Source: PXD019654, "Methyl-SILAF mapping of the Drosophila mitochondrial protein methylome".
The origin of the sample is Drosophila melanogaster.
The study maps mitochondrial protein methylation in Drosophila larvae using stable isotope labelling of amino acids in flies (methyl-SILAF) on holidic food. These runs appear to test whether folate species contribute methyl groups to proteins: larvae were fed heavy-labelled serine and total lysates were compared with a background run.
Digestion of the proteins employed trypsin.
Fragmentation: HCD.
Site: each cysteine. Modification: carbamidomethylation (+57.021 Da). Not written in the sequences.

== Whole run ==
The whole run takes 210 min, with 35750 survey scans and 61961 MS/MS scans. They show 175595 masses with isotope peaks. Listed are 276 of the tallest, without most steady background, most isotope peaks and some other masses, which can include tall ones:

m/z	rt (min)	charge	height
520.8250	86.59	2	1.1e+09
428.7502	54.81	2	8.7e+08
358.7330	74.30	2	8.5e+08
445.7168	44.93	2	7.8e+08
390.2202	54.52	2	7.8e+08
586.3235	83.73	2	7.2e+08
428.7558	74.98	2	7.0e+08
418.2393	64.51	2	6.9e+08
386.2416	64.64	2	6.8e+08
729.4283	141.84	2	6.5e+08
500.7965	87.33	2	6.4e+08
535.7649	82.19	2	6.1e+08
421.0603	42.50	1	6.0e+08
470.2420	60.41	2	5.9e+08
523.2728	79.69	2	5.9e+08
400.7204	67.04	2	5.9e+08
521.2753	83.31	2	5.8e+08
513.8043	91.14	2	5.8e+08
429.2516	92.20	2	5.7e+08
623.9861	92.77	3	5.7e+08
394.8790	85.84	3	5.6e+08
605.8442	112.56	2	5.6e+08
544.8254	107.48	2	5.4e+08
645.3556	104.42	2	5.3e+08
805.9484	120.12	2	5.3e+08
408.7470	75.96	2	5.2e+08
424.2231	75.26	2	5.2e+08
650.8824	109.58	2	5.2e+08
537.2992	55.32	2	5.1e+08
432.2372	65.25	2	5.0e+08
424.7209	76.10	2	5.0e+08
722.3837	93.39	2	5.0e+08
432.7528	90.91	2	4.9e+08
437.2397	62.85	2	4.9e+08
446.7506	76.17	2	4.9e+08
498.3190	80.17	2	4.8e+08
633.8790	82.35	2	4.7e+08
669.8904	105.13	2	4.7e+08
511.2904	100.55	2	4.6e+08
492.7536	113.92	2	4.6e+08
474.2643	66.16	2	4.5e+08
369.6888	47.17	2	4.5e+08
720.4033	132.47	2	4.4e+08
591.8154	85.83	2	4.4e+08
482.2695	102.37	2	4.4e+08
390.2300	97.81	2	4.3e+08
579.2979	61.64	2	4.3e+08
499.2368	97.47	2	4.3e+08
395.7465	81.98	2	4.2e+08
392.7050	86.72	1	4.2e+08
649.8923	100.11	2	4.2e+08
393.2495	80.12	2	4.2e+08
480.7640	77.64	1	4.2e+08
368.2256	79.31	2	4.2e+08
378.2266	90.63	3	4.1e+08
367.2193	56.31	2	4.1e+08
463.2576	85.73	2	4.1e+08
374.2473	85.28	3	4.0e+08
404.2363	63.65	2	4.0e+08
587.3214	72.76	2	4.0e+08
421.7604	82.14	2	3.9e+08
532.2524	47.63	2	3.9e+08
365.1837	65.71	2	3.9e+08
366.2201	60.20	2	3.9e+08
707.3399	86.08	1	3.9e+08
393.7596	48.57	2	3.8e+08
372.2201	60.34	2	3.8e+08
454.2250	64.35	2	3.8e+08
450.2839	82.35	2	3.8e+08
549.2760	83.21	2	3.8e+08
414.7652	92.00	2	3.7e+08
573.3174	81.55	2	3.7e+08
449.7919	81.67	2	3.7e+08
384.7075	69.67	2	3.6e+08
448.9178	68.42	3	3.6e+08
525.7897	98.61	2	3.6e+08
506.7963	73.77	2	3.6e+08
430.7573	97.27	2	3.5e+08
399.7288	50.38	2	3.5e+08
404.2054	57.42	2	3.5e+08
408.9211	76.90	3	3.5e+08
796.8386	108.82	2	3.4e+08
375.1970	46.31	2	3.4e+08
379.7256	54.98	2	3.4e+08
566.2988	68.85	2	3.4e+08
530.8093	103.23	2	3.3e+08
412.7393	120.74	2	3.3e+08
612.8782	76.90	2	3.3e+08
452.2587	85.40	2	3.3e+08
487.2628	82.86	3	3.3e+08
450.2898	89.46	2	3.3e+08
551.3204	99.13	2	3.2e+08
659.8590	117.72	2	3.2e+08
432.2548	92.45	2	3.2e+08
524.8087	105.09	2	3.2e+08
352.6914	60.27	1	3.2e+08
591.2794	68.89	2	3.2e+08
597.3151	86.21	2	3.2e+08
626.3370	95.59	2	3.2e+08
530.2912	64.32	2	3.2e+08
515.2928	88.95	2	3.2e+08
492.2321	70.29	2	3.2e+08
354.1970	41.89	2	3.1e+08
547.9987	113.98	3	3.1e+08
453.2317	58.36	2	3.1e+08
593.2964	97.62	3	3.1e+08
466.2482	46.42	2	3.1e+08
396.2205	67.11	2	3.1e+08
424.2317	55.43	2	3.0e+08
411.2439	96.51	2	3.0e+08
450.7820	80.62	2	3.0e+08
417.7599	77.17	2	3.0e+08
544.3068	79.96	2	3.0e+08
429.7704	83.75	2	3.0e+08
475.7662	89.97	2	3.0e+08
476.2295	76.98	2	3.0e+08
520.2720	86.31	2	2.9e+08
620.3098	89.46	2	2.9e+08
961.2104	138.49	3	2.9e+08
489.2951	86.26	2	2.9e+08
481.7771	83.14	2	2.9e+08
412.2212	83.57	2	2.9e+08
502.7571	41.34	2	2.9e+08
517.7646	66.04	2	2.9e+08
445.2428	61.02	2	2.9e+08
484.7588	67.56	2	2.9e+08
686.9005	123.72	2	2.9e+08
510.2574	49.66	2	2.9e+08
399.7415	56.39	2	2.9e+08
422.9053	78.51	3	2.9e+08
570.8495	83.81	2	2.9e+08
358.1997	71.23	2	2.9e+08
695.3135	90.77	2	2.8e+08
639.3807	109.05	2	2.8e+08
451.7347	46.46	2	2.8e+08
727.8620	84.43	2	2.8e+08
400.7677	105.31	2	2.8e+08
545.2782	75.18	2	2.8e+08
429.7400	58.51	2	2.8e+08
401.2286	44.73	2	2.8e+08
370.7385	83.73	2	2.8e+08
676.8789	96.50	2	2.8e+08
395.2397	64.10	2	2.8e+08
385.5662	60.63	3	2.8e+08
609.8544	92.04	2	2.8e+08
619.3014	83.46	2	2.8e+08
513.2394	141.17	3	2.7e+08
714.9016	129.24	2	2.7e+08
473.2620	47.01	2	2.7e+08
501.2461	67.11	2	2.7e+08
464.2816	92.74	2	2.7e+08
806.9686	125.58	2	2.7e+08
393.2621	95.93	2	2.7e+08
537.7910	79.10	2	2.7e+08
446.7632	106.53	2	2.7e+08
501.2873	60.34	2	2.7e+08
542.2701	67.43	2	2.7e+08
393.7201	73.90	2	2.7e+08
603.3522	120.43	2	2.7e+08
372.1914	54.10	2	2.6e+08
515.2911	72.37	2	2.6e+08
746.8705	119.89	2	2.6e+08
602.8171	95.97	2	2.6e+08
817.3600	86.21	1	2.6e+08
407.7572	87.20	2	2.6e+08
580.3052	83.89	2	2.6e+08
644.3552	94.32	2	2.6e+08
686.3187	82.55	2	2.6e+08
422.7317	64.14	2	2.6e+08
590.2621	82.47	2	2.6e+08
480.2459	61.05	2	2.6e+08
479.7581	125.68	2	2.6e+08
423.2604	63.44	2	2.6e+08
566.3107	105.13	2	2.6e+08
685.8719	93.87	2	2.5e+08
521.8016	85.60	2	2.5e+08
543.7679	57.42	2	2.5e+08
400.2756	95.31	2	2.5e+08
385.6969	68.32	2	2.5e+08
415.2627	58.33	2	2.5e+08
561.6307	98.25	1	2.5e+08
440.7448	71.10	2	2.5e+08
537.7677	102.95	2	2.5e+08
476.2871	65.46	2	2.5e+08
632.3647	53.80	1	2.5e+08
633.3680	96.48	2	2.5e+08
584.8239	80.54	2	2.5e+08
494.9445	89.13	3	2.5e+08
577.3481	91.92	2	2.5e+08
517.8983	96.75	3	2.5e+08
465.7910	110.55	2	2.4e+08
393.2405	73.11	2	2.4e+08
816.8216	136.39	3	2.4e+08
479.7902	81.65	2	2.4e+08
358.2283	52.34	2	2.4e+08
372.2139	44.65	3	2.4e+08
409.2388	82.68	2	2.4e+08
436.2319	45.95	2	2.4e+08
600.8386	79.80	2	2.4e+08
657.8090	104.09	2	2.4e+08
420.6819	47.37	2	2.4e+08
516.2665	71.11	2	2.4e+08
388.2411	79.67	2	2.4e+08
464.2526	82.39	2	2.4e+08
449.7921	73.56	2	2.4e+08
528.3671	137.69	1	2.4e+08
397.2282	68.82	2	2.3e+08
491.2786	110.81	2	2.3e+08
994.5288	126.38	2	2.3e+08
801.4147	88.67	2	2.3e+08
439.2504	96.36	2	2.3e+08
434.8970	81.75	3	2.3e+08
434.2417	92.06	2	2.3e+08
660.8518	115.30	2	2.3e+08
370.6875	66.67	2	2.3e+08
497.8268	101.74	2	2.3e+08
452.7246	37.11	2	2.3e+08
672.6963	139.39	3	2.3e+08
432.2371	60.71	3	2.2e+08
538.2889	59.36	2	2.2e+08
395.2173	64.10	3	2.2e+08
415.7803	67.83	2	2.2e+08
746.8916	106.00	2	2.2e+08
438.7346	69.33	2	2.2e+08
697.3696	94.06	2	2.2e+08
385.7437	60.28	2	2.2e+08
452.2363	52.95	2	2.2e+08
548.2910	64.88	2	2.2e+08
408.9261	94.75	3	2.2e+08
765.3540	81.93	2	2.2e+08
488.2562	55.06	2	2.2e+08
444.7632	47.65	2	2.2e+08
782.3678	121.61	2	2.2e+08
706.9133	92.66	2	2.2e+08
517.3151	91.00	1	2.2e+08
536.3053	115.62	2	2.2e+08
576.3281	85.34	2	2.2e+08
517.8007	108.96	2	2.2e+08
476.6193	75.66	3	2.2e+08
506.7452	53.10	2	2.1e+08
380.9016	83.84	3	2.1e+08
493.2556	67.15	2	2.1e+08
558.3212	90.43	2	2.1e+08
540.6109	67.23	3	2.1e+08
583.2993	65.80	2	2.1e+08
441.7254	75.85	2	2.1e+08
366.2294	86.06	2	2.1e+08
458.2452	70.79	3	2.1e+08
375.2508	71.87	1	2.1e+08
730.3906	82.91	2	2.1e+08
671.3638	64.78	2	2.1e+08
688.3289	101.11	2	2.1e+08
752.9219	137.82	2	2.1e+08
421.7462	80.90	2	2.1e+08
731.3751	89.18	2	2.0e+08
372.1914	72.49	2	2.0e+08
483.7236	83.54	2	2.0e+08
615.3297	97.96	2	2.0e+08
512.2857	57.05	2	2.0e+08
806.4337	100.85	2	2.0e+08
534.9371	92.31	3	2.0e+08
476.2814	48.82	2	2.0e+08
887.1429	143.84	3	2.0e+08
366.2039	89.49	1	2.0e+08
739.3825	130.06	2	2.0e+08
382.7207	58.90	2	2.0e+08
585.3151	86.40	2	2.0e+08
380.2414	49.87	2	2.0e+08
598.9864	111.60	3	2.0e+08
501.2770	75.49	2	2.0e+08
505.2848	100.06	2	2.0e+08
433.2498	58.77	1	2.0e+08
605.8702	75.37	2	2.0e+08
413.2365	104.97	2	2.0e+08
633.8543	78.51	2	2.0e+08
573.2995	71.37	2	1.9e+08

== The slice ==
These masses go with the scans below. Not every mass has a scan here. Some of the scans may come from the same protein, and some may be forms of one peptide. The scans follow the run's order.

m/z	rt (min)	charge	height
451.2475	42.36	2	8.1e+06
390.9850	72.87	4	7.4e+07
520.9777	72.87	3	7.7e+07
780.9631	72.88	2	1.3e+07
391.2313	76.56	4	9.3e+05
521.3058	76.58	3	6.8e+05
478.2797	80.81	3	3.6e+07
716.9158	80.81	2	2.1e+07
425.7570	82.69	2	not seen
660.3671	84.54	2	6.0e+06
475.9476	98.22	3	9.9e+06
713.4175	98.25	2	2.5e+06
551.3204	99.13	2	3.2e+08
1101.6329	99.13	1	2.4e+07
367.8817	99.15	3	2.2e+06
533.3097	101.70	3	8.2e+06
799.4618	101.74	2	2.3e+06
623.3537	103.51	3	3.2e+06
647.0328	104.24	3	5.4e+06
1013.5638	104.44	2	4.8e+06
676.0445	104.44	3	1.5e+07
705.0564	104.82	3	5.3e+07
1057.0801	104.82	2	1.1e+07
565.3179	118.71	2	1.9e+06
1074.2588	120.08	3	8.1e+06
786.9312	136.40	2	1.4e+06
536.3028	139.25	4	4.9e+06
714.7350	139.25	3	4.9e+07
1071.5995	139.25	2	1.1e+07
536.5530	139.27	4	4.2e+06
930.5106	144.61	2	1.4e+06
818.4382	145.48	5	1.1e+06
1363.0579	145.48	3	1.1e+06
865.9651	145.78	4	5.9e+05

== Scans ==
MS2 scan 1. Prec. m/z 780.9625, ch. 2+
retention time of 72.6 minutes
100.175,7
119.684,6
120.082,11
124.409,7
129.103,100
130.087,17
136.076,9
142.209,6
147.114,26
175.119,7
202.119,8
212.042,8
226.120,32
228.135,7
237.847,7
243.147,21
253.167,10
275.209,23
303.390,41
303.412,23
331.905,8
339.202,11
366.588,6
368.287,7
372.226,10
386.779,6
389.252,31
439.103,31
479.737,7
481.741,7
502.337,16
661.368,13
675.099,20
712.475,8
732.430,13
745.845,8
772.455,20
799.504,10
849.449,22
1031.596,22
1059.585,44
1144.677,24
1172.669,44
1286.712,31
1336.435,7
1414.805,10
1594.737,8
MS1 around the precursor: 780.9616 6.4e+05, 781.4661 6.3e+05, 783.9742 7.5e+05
Peptide matches:
1) LREYVTSPIINKK, probability 99%
Source protein: ATP synthase subunit O, mitochondrial (ATPsynO, Q24439)
Peaks accounted for:
- y1, 147.114
- y2, 275.209
- y3, 389.252
- y4, 502.337
- y6, 712.475
- y7, 799.504
- b5, 661.368
- b7, 849.449
- b9, 1059.585
- b10, 1172.669
- b11, 1286.712
- b12, 1414.805
- y1-18, 129.103
- y1-17, 130.087
- y3-17, 372.226
- y10-18, 1144.677
- b2-17, 253.167
- a9, 1031.596
- parent-17^2, 772.455
- internal IN, 228.135
- internal NK, 243.147
- immonium Y, 136.076

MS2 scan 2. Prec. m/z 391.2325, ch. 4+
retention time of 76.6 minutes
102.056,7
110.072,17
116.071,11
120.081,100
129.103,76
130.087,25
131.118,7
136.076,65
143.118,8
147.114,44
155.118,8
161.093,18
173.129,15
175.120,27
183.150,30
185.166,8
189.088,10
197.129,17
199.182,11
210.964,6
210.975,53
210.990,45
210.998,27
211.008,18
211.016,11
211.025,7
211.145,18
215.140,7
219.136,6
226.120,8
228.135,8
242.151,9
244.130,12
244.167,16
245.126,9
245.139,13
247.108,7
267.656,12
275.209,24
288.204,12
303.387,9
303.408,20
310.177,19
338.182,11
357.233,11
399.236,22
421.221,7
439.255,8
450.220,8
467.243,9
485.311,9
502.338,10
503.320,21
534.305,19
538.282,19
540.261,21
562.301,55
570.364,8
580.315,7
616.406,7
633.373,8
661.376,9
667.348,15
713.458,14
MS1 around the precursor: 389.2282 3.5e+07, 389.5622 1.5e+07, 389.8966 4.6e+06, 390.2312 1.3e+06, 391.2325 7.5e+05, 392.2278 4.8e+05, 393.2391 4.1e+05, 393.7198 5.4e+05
Compared with scan 1, the neutral mass is about 0.99 Da heavier. Shared peaks include scan 1's b5, y1 and y2. Moved by the same mass: that scan's y4 to 503.320, y6 to 713.458.
Peptide matches:
1) LREYVTSPIIN[Deamidated]KK, probability 95%
Source protein: ATP synthase subunit O, mitochondrial (ATPsynO, Q24439)
Peaks accounted for:
- y1, 147.114
- y2, 275.209
- y4, 503.320
- y5, 616.406
- y6, 713.458
- y6^2, 357.233
- b3, 399.236
- b4, 562.301
- b5, 661.376
- y1-18, 129.103
- y1-17, 130.087
- y4-18, 485.311
- a4, 534.305
- a5, 633.373
- internal PIIN[Deamidated], 439.255
- immonium E, 102.056
- immonium Y, 136.076

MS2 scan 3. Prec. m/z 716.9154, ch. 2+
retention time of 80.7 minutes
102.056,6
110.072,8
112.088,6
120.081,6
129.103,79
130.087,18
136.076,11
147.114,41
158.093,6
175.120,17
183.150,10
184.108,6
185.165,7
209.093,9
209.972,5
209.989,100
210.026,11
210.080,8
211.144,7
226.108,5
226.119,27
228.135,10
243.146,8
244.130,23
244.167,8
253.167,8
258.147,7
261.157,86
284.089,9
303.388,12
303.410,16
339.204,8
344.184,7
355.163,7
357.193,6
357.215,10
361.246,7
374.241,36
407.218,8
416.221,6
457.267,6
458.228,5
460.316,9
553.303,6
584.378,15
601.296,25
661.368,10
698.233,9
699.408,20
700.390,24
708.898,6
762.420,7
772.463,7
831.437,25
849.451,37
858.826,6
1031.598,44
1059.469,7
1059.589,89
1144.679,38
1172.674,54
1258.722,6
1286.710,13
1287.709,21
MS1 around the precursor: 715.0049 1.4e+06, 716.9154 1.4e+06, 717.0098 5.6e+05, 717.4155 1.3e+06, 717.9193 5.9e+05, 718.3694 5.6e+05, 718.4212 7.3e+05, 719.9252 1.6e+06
Compared with scan 1, this peptide measures about 128.09 Da lighter. Recurring here: that scan's b5, b7, b9, b10, b11 and y1. Shifted by that mass: that scan's y3 to 261.157 (y2 here), y4 to 374.241 (y3 here), y6 to 584.378 (y5 here).
Peptide matches:
1) LREYVTSPIINK, probability 99%
Source protein: ATP synthase subunit O, mitochondrial (ATPsynO, Q24439)
Peaks accounted for:
- y1, 147.114
- y2, 261.157
- y3, 374.241
- y5, 584.378
- y7, 772.463
- b5, 661.368
- b6, 762.420
- b7, 849.451
- b9, 1059.589
- b10, 1172.674
- b11, 1286.710
- y1-18, 129.103
- y1-17, 130.087
- y2-18, 243.146
- y2-17, 244.130
- y3-17, 357.215
- b2-17, 253.167
- b7-18, 831.437
- b7-18^2, 416.221
- a9, 1031.598
- a10, 1144.679
- a11, 1258.722
- internal PI-28, 183.150
- internal PI, 211.144
- internal IN, 228.135
- immonium E, 102.056
- immonium R-17, 112.088
- immonium Y, 136.076

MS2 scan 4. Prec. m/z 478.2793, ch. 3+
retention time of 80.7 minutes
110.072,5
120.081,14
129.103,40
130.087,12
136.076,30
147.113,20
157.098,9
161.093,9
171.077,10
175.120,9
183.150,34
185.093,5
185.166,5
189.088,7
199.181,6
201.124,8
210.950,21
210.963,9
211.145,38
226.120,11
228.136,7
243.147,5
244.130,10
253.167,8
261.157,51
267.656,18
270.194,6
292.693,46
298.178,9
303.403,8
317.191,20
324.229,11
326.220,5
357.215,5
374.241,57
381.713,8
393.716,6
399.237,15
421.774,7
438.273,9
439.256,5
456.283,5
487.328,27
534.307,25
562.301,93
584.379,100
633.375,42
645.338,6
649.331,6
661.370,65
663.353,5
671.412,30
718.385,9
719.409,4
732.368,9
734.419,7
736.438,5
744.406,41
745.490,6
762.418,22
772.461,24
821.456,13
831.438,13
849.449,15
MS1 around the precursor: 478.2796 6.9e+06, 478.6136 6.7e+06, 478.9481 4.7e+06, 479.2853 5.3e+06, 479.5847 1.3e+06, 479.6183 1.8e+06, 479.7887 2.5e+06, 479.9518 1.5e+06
Same neutral mass as scan 3, in a different charge state and at about the same time. Recurring here: that scan's b5, b6, b7, y1, y2, y3, y5 and y7.
Peptide matches:
1) LREYVTSPIINK, probability 99%
Source protein: ATP synthase subunit O, mitochondrial (ATPsynO, Q24439)
Peaks accounted for:
- y1, 147.113
- y2, 261.157
- y3, 374.241
- y4, 487.328
- y5, 584.379
- y5^2, 292.693
- y6, 671.412
- y7, 772.461
- b2, 270.194
- b3, 399.237
- b4, 562.301
- b5, 661.370
- b6, 762.418
- b6^2, 381.713
- b7, 849.449
- y1-18, 129.103
- y1-17, 130.087
- y2-18, 243.147
- y2-17, 244.130
- y3-17, 357.215
- b2-17, 253.167
- b6-18, 744.406
- b7-18, 831.438
- a4, 534.307
- a5, 633.375
- a6, 734.419
- a7, 821.456
- internal SP-28, 157.098
- internal TS-28, 161.093
- internal TS-18, 171.077
- internal PI-28, 183.150
- internal SP, 185.093
- internal TS, 189.088
- internal VT, 201.124
- internal PI, 211.145
- internal IN, 228.136
- internal SPI, 298.178
- internal PII, 324.229
- internal PIIN, 438.273
- immonium Y, 136.076

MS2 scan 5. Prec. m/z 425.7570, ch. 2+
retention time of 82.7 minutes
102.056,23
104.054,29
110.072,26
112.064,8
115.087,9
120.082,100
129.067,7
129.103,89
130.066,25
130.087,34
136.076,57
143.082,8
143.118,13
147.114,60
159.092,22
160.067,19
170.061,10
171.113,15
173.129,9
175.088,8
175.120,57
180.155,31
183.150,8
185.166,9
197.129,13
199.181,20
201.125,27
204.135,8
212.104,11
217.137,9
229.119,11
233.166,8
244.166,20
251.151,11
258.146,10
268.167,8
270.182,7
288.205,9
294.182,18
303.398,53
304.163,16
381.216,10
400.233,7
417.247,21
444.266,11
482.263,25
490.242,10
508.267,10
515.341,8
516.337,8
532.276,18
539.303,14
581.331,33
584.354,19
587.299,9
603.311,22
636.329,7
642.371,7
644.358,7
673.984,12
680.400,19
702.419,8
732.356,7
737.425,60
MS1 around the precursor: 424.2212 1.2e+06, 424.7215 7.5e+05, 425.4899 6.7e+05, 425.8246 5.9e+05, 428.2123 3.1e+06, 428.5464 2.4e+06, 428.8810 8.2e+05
Peptide matches:
1) LGVVTSFK, probability 99%
Source protein: Methionyl-tRNA formyltransferase, mitochondrial (CG1750-RA, B3DNM1)
Peaks accounted for:
- y1, 147.114
- y2, 294.182
- y3, 381.216
- y4, 482.263
- y5, 581.331
- y6, 680.400
- y7, 737.425
- b2, 171.113
- b3, 270.182
- y1-18, 129.103
- y1-17, 130.087
- a2, 143.118
- parent-17^2, 417.247
- immonium F, 120.082
Apparently also in the isolation window: KLAMVEADLER/3 at m/z 425.57, with y1 175.120, y2 304.163, b4 444.266, y4 532.276, y5 603.311, y6 732.356

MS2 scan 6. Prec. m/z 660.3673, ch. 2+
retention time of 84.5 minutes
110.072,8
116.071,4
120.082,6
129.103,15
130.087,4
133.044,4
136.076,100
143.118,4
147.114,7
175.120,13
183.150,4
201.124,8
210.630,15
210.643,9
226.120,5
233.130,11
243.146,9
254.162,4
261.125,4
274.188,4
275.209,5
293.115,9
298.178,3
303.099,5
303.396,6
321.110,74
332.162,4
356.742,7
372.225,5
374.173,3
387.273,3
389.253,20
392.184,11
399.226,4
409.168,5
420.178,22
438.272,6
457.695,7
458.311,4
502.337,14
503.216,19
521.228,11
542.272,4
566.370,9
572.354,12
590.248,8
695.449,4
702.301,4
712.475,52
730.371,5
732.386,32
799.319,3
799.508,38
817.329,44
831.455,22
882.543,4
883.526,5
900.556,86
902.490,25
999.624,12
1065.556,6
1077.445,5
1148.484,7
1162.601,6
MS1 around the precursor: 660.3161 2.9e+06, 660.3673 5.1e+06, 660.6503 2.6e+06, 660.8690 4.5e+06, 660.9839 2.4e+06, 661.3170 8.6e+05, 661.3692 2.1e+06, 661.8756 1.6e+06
Compared with scan 1, the neutral mass is about 241.19 Da lighter. Shared peaks include that scan's y1, y2, y3, y4, y6 and y7. Shifted by that mass: scan 1's b5 to 420.178 (b3 here).
Peptide matches:
1) [Formyl]-EYVTSPIINKK, probability 90%
Source protein: ATP synthase subunit O, mitochondrial (ATPsynO, Q24439)
Peaks accounted for:
- y1, 147.114
- y2, 275.209
- y3, 389.253
- y4, 502.337
- y6, 712.475
- y6^2, 356.742
- y7, 799.508
- y8, 900.556
- y9, 999.624
- b2, 321.110
- b3, 420.178
- b4, 521.228
- y1-18, 129.103
- y1-17, 130.087
- y3-17, 372.225
- y6-17, 695.449
- y8-18, 882.543
- y8-17, 883.526
- b2-18, 303.099
- b4-18, 503.216
- b5-18, 590.248
- a2, 293.115
- a3, 392.184
- internal VT, 201.124
- internal NK, 243.146
- internal SPI, 298.178
- internal TSPI, 399.226
- internal PIIN, 438.272
- internal PIINK, 566.370
- immonium Y, 136.076

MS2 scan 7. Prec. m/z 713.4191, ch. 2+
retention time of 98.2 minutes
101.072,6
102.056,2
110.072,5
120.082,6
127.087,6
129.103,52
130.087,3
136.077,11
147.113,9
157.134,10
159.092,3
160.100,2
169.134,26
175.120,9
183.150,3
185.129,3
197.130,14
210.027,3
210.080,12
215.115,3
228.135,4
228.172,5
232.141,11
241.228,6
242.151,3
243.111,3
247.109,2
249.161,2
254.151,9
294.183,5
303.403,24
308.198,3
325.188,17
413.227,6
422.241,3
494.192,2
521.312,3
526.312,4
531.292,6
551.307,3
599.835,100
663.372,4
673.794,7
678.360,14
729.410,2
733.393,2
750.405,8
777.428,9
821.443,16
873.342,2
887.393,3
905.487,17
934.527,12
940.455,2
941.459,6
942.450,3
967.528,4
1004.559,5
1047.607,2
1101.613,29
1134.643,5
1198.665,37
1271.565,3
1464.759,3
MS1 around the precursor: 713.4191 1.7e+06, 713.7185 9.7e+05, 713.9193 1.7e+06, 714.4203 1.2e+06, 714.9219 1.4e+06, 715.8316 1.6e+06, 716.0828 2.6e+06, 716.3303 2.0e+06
Peptide matches:
1) VKPPVQVFGLEGR, probability 99%
Source protein: ATP synthase subunit O, mitochondrial (ATPsynO, Q24439)
Peaks accounted for:
- y1, 175.120
- y2, 232.141
- y5, 531.292
- y6, 678.360
- y7, 777.428
- y8, 905.487
- y9, 1004.559
- y10, 1101.613
- y10^2, 551.307
- y11, 1198.665
- y11^2, 599.835
- b2, 228.172
- y2-17, 215.115
- b3-17, 308.198
- internal PV-28, 169.134
- internal PV, 197.130
- internal VQ, 228.135
- internal PPV, 294.183
- internal PVQ, 325.188
- internal PPVQ, 422.241
- internal PPVQV, 521.312
- immonium Q, 101.072
- immonium E, 102.056
- immonium F, 120.082

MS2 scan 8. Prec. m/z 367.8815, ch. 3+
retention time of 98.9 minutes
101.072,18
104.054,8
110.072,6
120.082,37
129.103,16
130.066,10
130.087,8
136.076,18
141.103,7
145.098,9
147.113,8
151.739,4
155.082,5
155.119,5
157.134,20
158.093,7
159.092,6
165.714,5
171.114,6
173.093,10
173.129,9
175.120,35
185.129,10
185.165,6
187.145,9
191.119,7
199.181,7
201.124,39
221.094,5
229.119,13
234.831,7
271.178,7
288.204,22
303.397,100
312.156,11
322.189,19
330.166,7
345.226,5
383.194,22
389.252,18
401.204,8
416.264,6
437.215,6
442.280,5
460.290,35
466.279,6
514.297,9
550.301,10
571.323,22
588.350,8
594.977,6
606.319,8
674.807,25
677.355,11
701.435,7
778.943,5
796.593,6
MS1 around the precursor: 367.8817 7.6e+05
Peptide matches:
1) DLTALQATIR, probability 99%
Source protein: ATP synthase subunit O, mitochondrial (ATPsynO, Q24439)
Peaks accounted for:
- y1, 175.120
- y2, 288.204
- y3, 389.252
- y4, 460.290
- y5, 588.350
- y6, 701.435
- b2, 229.119
- b3, 330.166
- b4, 401.204
- y1-17, 158.093
- y2-17, 271.178
- y4-18, 442.280
- y5-17, 571.323
- b3-18, 312.156
- b4-18, 383.194
- a2, 201.124
- immonium Q, 101.072

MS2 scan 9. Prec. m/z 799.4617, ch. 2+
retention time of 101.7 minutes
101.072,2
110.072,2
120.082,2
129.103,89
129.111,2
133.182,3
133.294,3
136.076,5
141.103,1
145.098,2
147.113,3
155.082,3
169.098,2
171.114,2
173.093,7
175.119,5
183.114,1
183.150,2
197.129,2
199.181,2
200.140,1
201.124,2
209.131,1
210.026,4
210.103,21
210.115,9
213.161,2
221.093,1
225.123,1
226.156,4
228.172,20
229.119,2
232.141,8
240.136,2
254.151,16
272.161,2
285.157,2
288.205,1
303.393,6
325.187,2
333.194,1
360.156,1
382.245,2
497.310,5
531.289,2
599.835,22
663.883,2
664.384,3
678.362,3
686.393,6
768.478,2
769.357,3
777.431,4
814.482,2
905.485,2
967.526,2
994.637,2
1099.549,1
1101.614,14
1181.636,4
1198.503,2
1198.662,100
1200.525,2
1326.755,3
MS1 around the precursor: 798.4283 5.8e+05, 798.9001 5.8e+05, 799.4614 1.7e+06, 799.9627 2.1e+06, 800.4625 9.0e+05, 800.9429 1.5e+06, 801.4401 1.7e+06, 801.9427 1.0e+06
Relative to scan 7, the neutral mass is about 172.09 Da heavier. Shared peaks include that scan's y2, y5, y6, y7, y8, y10, y11 and y11^2.
Peptide matches:
1) ATVKPPVQVFGLEGR, probability 99%
Source protein: ATP synthase subunit O, mitochondrial (ATPsynO, Q24439)
Peaks accounted for:
- y1, 175.119
- y2, 232.141
- y5, 531.289
- y6, 678.362
- y7, 777.431
- y8, 905.485
- y10, 1101.614
- y11, 1198.662
- y11^2, 599.835
- y12, 1326.755
- y12^2, 663.883
- b2, 173.093
- b3, 272.161
- b5, 497.310
- y11-17, 1181.636
- b2-18, 155.082
- b3-18, 254.151
- b4-18, 382.245
- a2, 145.098
- internal GL, 171.114
- internal TV-18, 183.114
- internal PV, 197.129
- internal TV, 201.124
- internal KP, 226.156
- internal VK, 228.172
- internal PVQ, 325.187
- immonium Q, 101.072
- immonium F, 120.082
- y12^2 iso1, 664.384

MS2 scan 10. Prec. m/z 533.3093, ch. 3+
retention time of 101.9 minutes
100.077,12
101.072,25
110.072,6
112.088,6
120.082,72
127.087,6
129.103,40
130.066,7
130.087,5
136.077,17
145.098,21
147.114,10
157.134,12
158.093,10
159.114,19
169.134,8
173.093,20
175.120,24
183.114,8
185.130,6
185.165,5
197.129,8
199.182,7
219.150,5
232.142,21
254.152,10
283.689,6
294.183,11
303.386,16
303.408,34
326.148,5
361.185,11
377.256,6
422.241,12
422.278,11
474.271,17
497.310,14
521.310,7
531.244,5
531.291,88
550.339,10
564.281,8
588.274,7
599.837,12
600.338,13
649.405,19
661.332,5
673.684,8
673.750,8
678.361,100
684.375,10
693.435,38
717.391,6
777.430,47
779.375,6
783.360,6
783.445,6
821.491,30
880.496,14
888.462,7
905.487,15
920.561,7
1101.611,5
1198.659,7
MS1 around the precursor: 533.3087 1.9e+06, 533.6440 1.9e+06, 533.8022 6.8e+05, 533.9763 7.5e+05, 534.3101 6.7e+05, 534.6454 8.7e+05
Same neutral mass as scan 9, in a different charge state and at about the same time. The peaks in common include that scan's y2, y5, y6, y7, y8, y10, y11 and y11^2.
Peptide matches:
1) ATVKPPVQVFGLEGR, probability 99%
Source protein: ATP synthase subunit O, mitochondrial (ATPsynO, Q24439)
Peaks accounted for:
- y1, 175.120
- y2, 232.142
- y3, 361.185
- y4, 474.271
- y5, 531.291
- y6, 678.361
- y7, 777.430
- y8, 905.487
- y10, 1101.611
- y11, 1198.659
- y11^2, 599.837
- b2, 173.093
- b5, 497.310
- b7, 693.435
- b8, 821.491
- b9, 920.561
- y1-17, 158.093
- y6-17, 661.332
- y8-17, 888.462
- b3-18, 254.152
- a2, 145.098
- internal PV-28, 169.134
- internal PV, 197.129
- internal PPV, 294.183
- internal PPVQ, 422.241
- internal VKPP, 422.278
- internal PPVQV, 521.310
- immonium Q, 101.072
- immonium R-17, 112.088
- immonium F, 120.082
- y11^2 iso1, 600.338

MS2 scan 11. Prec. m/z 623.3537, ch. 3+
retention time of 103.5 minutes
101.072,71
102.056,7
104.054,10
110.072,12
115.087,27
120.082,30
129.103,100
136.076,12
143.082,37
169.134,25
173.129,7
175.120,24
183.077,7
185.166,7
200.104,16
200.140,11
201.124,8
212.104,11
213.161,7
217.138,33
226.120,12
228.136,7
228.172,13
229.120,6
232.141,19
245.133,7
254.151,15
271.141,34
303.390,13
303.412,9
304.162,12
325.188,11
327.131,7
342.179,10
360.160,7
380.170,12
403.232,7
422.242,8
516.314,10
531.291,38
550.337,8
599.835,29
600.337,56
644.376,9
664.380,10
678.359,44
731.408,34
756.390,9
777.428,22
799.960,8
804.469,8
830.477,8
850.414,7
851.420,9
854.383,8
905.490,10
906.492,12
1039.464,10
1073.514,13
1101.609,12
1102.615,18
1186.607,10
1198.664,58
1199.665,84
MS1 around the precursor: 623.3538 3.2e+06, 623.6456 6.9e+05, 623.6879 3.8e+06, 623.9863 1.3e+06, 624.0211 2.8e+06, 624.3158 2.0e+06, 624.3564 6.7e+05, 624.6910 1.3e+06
Compared with scan 9, this peptide measures about 270.13 Da heavier. Recurring here: that scan's y2, y5, y6, y7, y8, y10, y11 and y11^2.
Peptide matches:
1) AAQATVKPPVQVFGLEGR, probability 99%
Source protein: ATP synthase subunit O, mitochondrial (ATPsynO, Q24439)
Peaks accounted for:
- y1, 175.120
- y2, 232.141
- y5, 531.291
- y6, 678.359
- y7, 777.428
- y8, 905.490
- y10, 1101.609
- y11, 1198.664
- y11^2, 599.835
- b2, 143.082
- b3, 271.141
- b4, 342.179
- a2, 115.087
- internal PVQ, 325.188
- internal PPVQ, 422.242
- immonium Q, 101.072
- immonium E, 102.056
- immonium F, 120.082
- y11 iso1, 1199.665

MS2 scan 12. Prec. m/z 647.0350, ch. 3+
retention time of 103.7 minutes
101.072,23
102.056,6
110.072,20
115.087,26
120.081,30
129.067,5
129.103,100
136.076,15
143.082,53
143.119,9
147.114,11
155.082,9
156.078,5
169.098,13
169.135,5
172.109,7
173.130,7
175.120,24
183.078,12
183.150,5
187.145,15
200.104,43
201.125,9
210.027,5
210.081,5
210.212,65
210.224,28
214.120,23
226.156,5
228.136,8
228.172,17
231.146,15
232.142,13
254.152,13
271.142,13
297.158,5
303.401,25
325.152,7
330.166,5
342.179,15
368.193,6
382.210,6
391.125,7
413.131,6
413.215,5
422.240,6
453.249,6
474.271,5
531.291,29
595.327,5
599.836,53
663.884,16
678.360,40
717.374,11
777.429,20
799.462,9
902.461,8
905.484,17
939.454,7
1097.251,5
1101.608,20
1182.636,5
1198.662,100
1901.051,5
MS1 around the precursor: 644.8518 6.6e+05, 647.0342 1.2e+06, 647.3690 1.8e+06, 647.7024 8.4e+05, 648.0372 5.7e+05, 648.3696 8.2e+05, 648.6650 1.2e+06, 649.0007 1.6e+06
Against scan 11, the neutral mass is about 71.04 Da heavier. Recurring here: scan 11's y2, y5, y6, y7, y8, y10, y11 and y11^2. Moved by the same mass: that scan's b3 to 342.179 (b4 here), b4 to 413.215 (b5 here).
Peptide matches:
1) AAAQATVKPPVQVFGLEGR, probability 99%
Source protein: ATP synthase subunit O, mitochondrial (ATPsynO, Q24439)
Peaks accounted for:
- y1, 175.120
- y2, 232.142
- y4, 474.271
- y5, 531.291
- y6, 678.360
- y7, 777.429
- y8, 905.484
- y8^2, 453.249
- y10, 1101.608
- y11, 1198.662
- y11^2, 599.836
- y12^2, 663.884
- y15^2, 799.462
- b2, 143.082
- b3, 214.120
- b4, 342.179
- b5, 413.215
- b4-17, 325.152
- b7-18, 595.327
- a2, 115.087
- internal AQ-28, 172.109
- internal TV-28, 173.130
- internal AQ, 200.104
- internal TV, 201.125
- internal KP, 226.156
- internal VQ, 228.136
- internal VK, 228.172
- internal AAQ, 271.142
- internal PPVQ, 422.240
- immonium Q, 101.072
- immonium E, 102.056
- immonium F, 120.081

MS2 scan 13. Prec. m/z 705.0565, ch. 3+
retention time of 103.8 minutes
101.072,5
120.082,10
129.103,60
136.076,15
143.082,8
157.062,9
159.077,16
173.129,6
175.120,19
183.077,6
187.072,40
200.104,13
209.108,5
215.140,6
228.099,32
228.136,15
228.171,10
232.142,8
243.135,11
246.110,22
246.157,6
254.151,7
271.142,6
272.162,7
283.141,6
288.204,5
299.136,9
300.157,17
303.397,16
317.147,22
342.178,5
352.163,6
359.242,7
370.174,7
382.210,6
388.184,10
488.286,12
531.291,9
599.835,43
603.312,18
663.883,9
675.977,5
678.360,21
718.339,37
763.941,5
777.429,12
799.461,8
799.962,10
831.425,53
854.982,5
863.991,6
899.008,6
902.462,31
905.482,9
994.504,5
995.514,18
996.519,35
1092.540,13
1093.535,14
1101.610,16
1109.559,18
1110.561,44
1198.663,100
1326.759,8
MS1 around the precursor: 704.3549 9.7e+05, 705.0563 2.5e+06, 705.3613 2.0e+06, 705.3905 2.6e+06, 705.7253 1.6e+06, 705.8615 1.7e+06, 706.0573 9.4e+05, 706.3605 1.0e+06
Relative to scan 12, the neutral mass is about 174.06 Da heavier. Recurring here: that scan's y6, y7, y8, y10, y11, y11^2, y12^2 and y15^2. Moved by the same mass: scan 12's b2 to 317.147 (b4 here), b3 to 388.184 (b5 here).
Peptide matches:
1) SSAAAQATVKPPVQVFGLEGR, probability 99%
Source protein: ATP synthase subunit O, mitochondrial (ATPsynO, Q24439)
Peaks accounted for:
- y1, 175.120
- y2, 232.142
- y5, 531.291
- y6, 678.360
- y7, 777.429
- y8, 905.482
- y10, 1101.610
- y11, 1198.663
- y11^2, 599.835
- y12, 1326.759
- y12^2, 663.883
- y14^2, 763.941
- y15^2, 799.461
- y17^2, 899.008
- b3, 246.110
- b4, 317.147
- b5, 388.184
- y16-17^2, 854.982
- b2-18, 157.062
- b3-18, 228.099
- b4-18, 299.136
- b5-18, 370.174
- b11-17, 995.514
- internal AA, 143.082
- internal SA, 159.077
- internal EG, 187.072
- internal AQ, 200.104
- internal LE-28, 215.140
- internal VQ, 228.136
- internal VK, 228.171
- internal LE, 243.135
- internal ATV-18, 254.151
- internal AAQ, 271.142
- internal ATV, 272.162
- internal GLE, 300.157
- internal AAAQ, 342.178
- immonium Q, 101.072
- immonium F, 120.082
- y15^2 iso1, 799.962

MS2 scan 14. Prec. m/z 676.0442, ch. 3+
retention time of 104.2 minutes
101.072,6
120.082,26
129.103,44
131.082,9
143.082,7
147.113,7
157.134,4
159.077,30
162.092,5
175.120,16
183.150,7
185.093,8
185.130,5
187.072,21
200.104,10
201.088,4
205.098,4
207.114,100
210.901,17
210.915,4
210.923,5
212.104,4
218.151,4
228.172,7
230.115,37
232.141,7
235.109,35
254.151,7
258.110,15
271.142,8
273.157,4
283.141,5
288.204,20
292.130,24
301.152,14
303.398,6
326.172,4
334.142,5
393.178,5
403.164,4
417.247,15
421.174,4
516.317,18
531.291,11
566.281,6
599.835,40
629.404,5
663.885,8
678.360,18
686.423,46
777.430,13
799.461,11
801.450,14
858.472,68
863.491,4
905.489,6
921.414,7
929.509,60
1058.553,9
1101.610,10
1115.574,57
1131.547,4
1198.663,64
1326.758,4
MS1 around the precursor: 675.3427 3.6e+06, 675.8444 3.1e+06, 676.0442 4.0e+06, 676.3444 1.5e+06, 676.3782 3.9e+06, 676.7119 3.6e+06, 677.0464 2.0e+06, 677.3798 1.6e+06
Against scan 12, the neutral mass is about 87.03 Da heavier. The peaks in common include scan 12's y6, y7, y8, y10, y11, y11^2, y12^2 and y15^2. Moved by the same mass: scan 12's b2 to 230.115 (b3 here), b3 to 301.152 (b4 here).
Peptide matches:
1) SAAAQATVKPPVQVFGLEGR, probability 99%
Source protein: ATP synthase subunit O, mitochondrial (ATPsynO, Q24439)
Peaks accounted for:
- y1, 175.120
- y2, 232.141
- y5, 531.291
- y6, 678.360
- y7, 777.430
- y8, 905.489
- y10, 1101.610
- y11, 1198.663
- y11^2, 599.835
- y12, 1326.758
- y12^2, 663.885
- y15^2, 799.461
- y16^2, 863.491
- b2, 159.077
- b3, 230.115
- b4, 301.152
- b3-18, 212.104
- b4-18, 283.141
- a2, 131.082
- a4, 273.157
- internal AAQ, 271.142
- immonium Q, 101.072
- immonium F, 120.082

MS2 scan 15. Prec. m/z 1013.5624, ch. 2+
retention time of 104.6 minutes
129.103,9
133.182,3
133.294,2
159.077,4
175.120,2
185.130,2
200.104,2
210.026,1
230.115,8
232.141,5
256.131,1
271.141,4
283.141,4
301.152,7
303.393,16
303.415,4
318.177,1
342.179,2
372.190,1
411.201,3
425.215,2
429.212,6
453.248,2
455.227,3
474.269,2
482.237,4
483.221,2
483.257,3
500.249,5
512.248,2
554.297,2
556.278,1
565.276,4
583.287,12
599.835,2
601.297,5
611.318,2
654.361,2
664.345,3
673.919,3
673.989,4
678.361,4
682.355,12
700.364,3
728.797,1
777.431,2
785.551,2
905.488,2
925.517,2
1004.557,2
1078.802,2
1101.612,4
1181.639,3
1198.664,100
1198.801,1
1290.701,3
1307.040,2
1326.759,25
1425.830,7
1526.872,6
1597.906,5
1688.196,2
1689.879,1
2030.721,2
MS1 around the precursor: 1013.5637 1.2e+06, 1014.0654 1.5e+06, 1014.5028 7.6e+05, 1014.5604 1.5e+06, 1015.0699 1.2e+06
The same neutral mass as scan 14, in a different charge state and at about the same time. The peaks in common include that scan's y2, y6, y7, y8, y10, y11, y11^2 and y12.
Peptide matches:
1) SAAAQATVKPPVQVFGLEGR, probability 99%
Source protein: ATP synthase subunit O, mitochondrial (ATPsynO, Q24439)
Peaks accounted for:
- y1, 175.120
- y2, 232.141
- y4, 474.269
- y6, 678.361
- y7, 777.431
- y8, 905.488
- y9, 1004.557
- y10, 1101.612
- y11, 1198.664
- y11^2, 599.835
- y12, 1326.759
- y13, 1425.830
- y14, 1526.872
- y15, 1597.906
- b2, 159.077
- b3, 230.115
- b4, 301.152
- b5, 429.212
- b6, 500.249
- b7, 601.297
- b8, 700.364
- b10, 925.517
- y11-17, 1181.639
- b4-18, 283.141
- b5-18, 411.201
- b6-18, 482.237
- b6-17, 483.221
- b7-18, 583.287
- b8-18, 682.355
- internal AQ, 200.104
- internal AAQ, 271.141
- internal AAAQ, 342.179
- internal AQAT, 372.190

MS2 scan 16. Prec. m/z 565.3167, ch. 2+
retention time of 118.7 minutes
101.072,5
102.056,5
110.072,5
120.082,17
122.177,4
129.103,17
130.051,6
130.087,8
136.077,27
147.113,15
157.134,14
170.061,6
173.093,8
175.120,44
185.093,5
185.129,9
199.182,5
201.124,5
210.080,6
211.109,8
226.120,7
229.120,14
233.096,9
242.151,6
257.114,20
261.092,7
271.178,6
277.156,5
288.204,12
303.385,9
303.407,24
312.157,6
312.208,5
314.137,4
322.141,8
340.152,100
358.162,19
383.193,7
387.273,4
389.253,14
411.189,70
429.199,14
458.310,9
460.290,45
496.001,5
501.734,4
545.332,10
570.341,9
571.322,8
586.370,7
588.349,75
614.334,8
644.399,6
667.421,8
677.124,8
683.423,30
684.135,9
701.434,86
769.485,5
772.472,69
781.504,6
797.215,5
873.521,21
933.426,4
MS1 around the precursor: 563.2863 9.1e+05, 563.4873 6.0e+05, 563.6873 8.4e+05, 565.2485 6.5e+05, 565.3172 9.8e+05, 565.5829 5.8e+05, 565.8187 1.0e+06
Against scan 8, the neutral mass is about 28.00 Da heavier. The peaks in common include scan 8's y1, y2, y3, y4, y5 and y6. Moved by the same mass: scan 8's b2 to 257.114, b3 to 358.162, b4 to 429.199.
Peptide matches:
1) [Formyl]-DLTALQATIR, probability 90%
Source protein: ATP synthase subunit O, mitochondrial (ATPsynO, Q24439)
Peaks accounted for:
- y1, 175.120
- y2, 288.204
- y3, 389.253
- y4, 460.290
- y5, 588.349
- y6, 701.434
- y7, 772.472
- y8, 873.521
- b2, 257.114
- b3, 358.162
- b4, 429.199
- y2-17, 271.178
- y5-18, 570.341
- y5-17, 571.322
- y6-18, 683.423
- b3-18, 340.152
- b4-18, 411.189
- a2, 229.120
- internal AL-28, 157.134
- internal TA, 173.093
- internal AL, 185.129
- internal LQ, 242.151
- immonium Q, 101.072

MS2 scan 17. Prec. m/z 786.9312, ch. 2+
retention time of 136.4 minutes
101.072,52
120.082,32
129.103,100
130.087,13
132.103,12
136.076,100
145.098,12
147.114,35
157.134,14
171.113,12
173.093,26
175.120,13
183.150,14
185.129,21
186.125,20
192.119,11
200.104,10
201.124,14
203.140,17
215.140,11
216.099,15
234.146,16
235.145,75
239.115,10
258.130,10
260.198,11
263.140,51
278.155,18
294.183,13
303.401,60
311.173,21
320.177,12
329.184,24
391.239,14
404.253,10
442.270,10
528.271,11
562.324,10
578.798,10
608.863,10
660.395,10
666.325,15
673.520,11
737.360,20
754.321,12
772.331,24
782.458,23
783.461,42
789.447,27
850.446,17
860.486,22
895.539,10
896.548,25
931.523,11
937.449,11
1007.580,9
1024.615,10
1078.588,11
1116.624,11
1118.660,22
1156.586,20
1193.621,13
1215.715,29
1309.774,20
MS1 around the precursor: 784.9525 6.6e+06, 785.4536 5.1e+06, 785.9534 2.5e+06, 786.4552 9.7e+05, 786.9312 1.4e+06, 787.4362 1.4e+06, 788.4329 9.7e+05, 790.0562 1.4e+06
Peptide matches:
1) LSQLDQVEKDLTAL, probability 90%
Source protein: ATP synthase subunit O, mitochondrial (ATPsynO, Q24439)
Peaks accounted for:
- y1, 132.103
- y2, 203.140
- y6, 660.395
- b2, 201.124
- b3, 329.184
- b4, 442.270
- b10, 1156.586
- b10^2, 578.798
- y2-18, 185.129
- b3-18, 311.173
- immonium Q, 101.072

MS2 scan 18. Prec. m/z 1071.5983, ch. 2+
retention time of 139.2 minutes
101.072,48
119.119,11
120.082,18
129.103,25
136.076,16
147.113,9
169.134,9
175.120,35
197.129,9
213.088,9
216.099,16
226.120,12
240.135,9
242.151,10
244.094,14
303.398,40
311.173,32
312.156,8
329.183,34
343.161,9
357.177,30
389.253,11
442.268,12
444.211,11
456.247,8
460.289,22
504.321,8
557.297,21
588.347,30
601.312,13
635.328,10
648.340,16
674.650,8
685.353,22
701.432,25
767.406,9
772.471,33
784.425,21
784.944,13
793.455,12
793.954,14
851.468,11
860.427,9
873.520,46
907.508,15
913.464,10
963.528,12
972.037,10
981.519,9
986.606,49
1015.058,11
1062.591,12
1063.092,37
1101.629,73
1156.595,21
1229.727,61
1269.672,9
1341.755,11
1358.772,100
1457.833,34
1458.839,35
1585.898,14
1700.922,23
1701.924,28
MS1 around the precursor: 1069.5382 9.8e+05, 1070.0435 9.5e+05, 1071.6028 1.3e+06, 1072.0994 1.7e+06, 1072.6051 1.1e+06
Relative to scan 17, the neutral mass is about 569.33 Da heavier. The peaks in common include scan 17's b3, b4 and b10. Shifted by that mass: that scan's y1 to 701.432 (y6 here), y2 to 772.471 (y7 here), y6 to 1229.727 (y11 here).
Peptide matches:
1) LSQLDQVEKDLTALQATIR, probability 99%
Source protein: ATP synthase subunit O, mitochondrial (ATPsynO, Q24439)
Peaks accounted for:
- y1, 175.120
- y3, 389.253
- y4, 460.289
- y5, 588.347
- y6, 701.432
- y7, 772.471
- y8, 873.520
- y9, 986.606
- y10, 1101.629
- y11, 1229.727
- y12, 1358.772
- y13, 1457.833
- y14, 1585.898
- y14^2, 793.455
- y15, 1700.922
- y16^2, 907.508
- y18^2, 1015.058
- b3, 329.183
- b4, 442.268
- b5, 557.297
- b6, 685.353
- b7, 784.425
- b8, 913.464
- b10, 1156.595
- b11, 1269.672
- y12-17, 1341.755
- y14-17^2, 784.944
- b3-18, 311.173
- b3-17, 312.156
- b7-17, 767.406
- parent-18^2, 1062.591
- parent-17^2, 1063.092
- internal SQ, 216.099
- internal QL, 242.151
- internal DQ, 244.094
- internal DQV, 343.161
- internal QLD, 357.177
- internal SQLD, 444.211
- internal LDQV, 456.247
- immonium Q, 101.072
- y14^2 iso1, 793.954
- y13 iso1, 1458.839
- y15 iso1, 1701.924

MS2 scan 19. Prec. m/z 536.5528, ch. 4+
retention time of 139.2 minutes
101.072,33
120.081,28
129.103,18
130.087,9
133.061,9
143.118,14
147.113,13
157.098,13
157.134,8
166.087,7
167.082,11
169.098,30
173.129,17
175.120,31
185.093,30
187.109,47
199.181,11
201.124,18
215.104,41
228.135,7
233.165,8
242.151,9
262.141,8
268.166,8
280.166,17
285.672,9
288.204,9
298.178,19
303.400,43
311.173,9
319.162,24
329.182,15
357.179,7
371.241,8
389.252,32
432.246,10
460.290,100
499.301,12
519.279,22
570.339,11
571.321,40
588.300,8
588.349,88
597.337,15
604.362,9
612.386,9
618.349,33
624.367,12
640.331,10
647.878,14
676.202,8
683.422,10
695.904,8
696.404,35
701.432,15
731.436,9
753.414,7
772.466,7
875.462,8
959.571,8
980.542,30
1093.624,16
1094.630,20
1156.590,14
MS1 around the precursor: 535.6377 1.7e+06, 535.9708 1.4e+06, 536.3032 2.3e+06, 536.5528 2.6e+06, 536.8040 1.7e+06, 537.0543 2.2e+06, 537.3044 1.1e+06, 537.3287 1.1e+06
Peptide matches:
1) LSQLDQVEKDLTALQATIR isolated at M+1, probability 99%
Source protein: ATP synthase subunit O, mitochondrial (ATPsynO, Q24439)
Peaks accounted for:
- y1, 175.120
- y2, 288.204
- y3, 389.252
- y4, 460.290
- y5, 588.349
- y6, 701.432
- y7, 772.466
- b2, 201.124
- b3, 329.182
- b10, 1156.590
- y3-18, 371.241
- y5-18, 570.339
- y5-17, 571.321
- y5-18^2, 285.672
- y6-18, 683.422
- b3-18, 311.173
- a2, 173.129
- internal QLD, 357.179
- immonium Q, 101.072

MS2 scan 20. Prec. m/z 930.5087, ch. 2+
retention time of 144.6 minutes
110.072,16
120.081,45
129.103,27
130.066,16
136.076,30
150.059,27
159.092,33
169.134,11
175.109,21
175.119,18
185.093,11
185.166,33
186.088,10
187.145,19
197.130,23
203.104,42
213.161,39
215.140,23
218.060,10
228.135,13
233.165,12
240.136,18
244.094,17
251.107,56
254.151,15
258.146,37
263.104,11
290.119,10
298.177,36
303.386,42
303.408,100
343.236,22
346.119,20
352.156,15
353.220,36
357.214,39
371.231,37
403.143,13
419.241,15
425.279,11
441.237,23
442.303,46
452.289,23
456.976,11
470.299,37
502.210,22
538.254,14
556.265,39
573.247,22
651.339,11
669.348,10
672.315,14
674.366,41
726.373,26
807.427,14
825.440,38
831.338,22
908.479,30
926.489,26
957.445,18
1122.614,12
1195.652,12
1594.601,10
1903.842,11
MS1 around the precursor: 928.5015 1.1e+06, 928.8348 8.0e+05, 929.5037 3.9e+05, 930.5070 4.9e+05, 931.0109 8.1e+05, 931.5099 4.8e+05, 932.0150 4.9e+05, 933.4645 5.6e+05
Peptide matches:
1) VLTGVPTLEDLGVTLTTM, probability 90%
Source protein: NADH dehydrogenase [ubiquinone] 1 alpha subcomplex subunit 9, mitochondrial (ND-39, Q9VPE2)
Peaks accounted for:
- y1, 150.059
- y2, 251.107
- y3, 352.156
- b2, 213.161
- b4, 371.231
- b5, 470.299
- b12, 1195.652
- b4-18, 353.220
- b5-18, 452.289
- a2, 185.166
- a4, 343.236
- a5, 442.303
- internal TGV-18, 240.136
- internal GVP, 254.151
- internal TGV, 258.146
- internal VPT, 298.177
- internal PTLE, 441.237
- internal PTLED, 556.265
- internal PTLEDL, 669.348

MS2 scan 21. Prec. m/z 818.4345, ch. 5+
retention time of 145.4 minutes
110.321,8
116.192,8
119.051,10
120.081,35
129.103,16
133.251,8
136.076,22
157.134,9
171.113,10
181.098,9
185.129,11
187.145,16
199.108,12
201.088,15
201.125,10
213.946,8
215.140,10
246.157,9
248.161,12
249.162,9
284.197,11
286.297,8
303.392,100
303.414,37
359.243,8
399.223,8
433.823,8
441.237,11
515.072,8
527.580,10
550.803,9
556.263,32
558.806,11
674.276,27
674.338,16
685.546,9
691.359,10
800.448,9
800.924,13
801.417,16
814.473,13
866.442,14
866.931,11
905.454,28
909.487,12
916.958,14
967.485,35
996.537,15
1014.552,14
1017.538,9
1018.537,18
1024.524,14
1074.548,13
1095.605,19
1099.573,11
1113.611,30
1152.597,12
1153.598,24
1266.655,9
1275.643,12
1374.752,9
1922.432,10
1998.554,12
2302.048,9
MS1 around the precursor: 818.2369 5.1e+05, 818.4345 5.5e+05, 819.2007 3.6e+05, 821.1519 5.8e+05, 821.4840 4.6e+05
Peptide matches:
1) EAVTDKVLTGVPTLEDLGVTLTTMEQQVPWELRPYR isolated at M+3, probability 90%
Source protein: NADH dehydrogenase [ubiquinone] 1 alpha subcomplex subunit 9, mitochondrial (ND-39, Q9VPE2)
Peaks accounted for:
- y8^2, 558.806
- y12^2, 800.924
- y13^2, 866.442
- y14^2, 916.958
- y15^2, 967.485
- y17^2, 1074.548
- y19^2, 1152.597
- y21^2, 1266.655
- y26^3, 1024.524
- b2, 201.088
- b10, 1014.552
- b11, 1113.611
- y8-17, 1099.573
- b10-18, 996.537
- b11-18, 1095.605
- internal PTLE, 441.237
- internal PTLED, 556.263
- immonium Y, 136.076

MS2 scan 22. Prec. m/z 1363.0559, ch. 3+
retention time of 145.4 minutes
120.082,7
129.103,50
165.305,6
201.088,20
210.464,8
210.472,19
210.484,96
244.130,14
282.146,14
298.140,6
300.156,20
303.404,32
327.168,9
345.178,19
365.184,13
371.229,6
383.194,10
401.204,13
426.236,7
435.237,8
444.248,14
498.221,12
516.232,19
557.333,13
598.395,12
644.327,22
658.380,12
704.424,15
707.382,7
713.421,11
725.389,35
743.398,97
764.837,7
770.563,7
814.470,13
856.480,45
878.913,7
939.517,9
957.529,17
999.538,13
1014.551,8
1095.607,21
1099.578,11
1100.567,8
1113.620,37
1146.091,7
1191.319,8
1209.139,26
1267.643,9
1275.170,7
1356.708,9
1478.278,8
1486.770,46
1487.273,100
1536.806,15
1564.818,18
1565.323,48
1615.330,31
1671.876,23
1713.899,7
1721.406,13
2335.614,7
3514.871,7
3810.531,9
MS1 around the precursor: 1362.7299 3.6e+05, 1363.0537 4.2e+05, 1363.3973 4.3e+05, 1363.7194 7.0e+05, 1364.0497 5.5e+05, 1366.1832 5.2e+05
Peptide matches:
1) EAVTDKVLTGVPTLEDLGVTLTTMEQQVPWELRPYR isolated at M+2, probability 90%
Source protein: NADH dehydrogenase [ubiquinone] 1 alpha subcomplex subunit 9, mitochondrial (ND-39, Q9VPE2)
Peaks accounted for:
- y3, 435.237
- y5, 704.424
- y20^2, 1209.139
- y25^2, 1486.770
- y27^2, 1564.818
- y28^2, 1615.330
- y29^2, 1671.876
- y30^2, 1721.406
- b2, 201.088
- b3, 300.156
- b4, 401.204
- b5, 516.232
- b6, 644.327
- b7, 743.398
- b8, 856.480
- b9, 957.529
- b10, 1014.551
- b11, 1113.620
- y8-17, 1099.578
- b3-18, 282.146
- b4-18, 383.194
- b5-18, 498.221
- b7-18, 725.389
- b9-18, 939.517
- b11-18, 1095.607
- parent-17^3, 1356.708
- internal DK, 244.130
- internal TDK-18, 327.168
- internal TDK, 345.178
- internal VLTG, 371.229
- internal VTDK, 444.248
- y25^2 iso1, 1487.273
- y27^2 iso1, 1565.323

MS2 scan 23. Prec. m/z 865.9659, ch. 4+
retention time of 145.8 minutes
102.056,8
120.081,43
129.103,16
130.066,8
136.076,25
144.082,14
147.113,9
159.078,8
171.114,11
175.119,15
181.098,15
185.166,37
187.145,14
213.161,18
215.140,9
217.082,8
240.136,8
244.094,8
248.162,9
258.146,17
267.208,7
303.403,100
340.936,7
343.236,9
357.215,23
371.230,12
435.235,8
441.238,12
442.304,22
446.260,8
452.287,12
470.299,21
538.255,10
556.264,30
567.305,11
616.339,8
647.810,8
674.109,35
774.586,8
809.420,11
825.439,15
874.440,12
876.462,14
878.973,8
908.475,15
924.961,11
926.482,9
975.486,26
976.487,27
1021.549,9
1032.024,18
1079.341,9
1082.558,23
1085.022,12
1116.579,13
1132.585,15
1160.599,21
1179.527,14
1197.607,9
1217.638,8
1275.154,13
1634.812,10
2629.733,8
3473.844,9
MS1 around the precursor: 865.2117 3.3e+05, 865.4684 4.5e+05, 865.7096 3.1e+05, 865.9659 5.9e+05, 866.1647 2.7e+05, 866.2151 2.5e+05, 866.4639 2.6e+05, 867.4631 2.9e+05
Peptide matches:
1) VLTGVPTLEDLGVTLTTMEQQVPW[Oxidation]ELRPYR isolated at M+3, probability 85%
2) something unlisted, probability 15%
Source protein: NADH dehydrogenase [ubiquinone] 1 alpha subcomplex subunit 9, mitochondrial (ND-39, Q9VPE2)
Peaks accounted for:
- y1, 175.119
- y3, 435.235
- y8, 1132.585
- y9^2, 616.339
- y13^2, 874.440
- y14^2, 924.961
- y15^2, 975.486
- y16^2, 1032.024
- y17^2, 1082.558
- y19^2, 1160.599
- b2, 213.161
- b4, 371.230
- b5, 470.299
- b5-18, 452.287
- a2, 185.166
- a4, 343.236
- a5, 442.304
- internal TGV-18, 240.136
- internal TGV, 258.146
- internal PTLE, 441.238
- internal PTLED, 556.264
- immonium E, 102.056
- immonium Y, 136.076

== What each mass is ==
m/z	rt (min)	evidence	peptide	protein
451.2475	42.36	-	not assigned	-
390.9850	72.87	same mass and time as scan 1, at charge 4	LREYVTSPIINKK	ATPsynO
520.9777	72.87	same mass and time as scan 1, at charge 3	LREYVTSPIINKK	ATPsynO
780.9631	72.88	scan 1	LREYVTSPIINKK	ATPsynO
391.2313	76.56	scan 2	LREYVTSPIIN[Deamidated]KK	ATPsynO
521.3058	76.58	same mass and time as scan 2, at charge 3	LREYVTSPIIN[Deamidated]KK	ATPsynO
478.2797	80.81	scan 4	LREYVTSPIINK	ATPsynO
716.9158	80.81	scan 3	LREYVTSPIINK	ATPsynO
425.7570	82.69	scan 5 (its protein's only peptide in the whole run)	LGVVTSFK	Methionyl-tRNA formyltransferase, mitochondrial (B3DNM1) (rests on one peptide)
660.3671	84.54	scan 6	[Formyl]-EYVTSPIINKK	ATPsynO
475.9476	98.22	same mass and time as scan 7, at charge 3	VKPPVQVFGLEGR	ATPsynO
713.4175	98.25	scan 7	VKPPVQVFGLEGR	ATPsynO
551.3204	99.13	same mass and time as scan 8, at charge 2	DLTALQATIR	ATPsynO
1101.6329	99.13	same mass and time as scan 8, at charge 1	DLTALQATIR	ATPsynO
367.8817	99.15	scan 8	DLTALQATIR	ATPsynO
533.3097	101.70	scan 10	ATVKPPVQVFGLEGR	ATPsynO
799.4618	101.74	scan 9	ATVKPPVQVFGLEGR	ATPsynO
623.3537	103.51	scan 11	AAQATVKPPVQVFGLEGR	ATPsynO
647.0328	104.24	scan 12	AAAQATVKPPVQVFGLEGR	ATPsynO
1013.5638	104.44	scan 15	SAAAQATVKPPVQVFGLEGR	ATPsynO
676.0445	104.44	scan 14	SAAAQATVKPPVQVFGLEGR	ATPsynO
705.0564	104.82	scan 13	SSAAAQATVKPPVQVFGLEGR	ATPsynO
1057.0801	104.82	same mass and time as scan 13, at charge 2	SSAAAQATVKPPVQVFGLEGR	ATPsynO
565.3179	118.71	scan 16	[Formyl]-DLTALQATIR	ATPsynO
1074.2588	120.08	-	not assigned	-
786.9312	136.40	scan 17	LSQLDQVEKDLTAL	ATPsynO
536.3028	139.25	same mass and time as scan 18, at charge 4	LSQLDQVEKDLTALQATIR	ATPsynO
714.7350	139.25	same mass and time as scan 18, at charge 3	LSQLDQVEKDLTALQATIR	ATPsynO
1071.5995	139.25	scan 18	LSQLDQVEKDLTALQATIR	ATPsynO
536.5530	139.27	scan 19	LSQLDQVEKDLTALQATIR isolated at M+1	ATPsynO
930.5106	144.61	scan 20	VLTGVPTLEDLGVTLTTM	ND-39
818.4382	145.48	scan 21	EAVTDKVLTGVPTLEDLGVTLTTMEQQVPWELRPYR isolated at M+3	ND-39
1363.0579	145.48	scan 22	EAVTDKVLTGVPTLEDLGVTLTTMEQQVPWELRPYR isolated at M+2	ND-39
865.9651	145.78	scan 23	VLTGVPTLEDLGVTLTTMEQQVPW[Oxidation]ELRPYR isolated at M+3	ND-39

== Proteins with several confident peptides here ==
- Scans 1, 2, 3, 4, 6, 7, 8, 9, 10, 11, 12, 13, 14, 15, 16, 17, 18 and 19: 12 peptides of ATP synthase subunit O, mitochondrial (ATPsynO, Q24439). These scans cover residues 15-35, 47-65 and 70-82 of its 209 residues.
- Scans 20, 21, 22 and 23: 3 peptides of NADH dehydrogenase [ubiquinone] 1 alpha subcomplex subunit 9, mitochondrial (ND-39, Q9VPE2). These scans cover residues 350-385 of its 416 residues.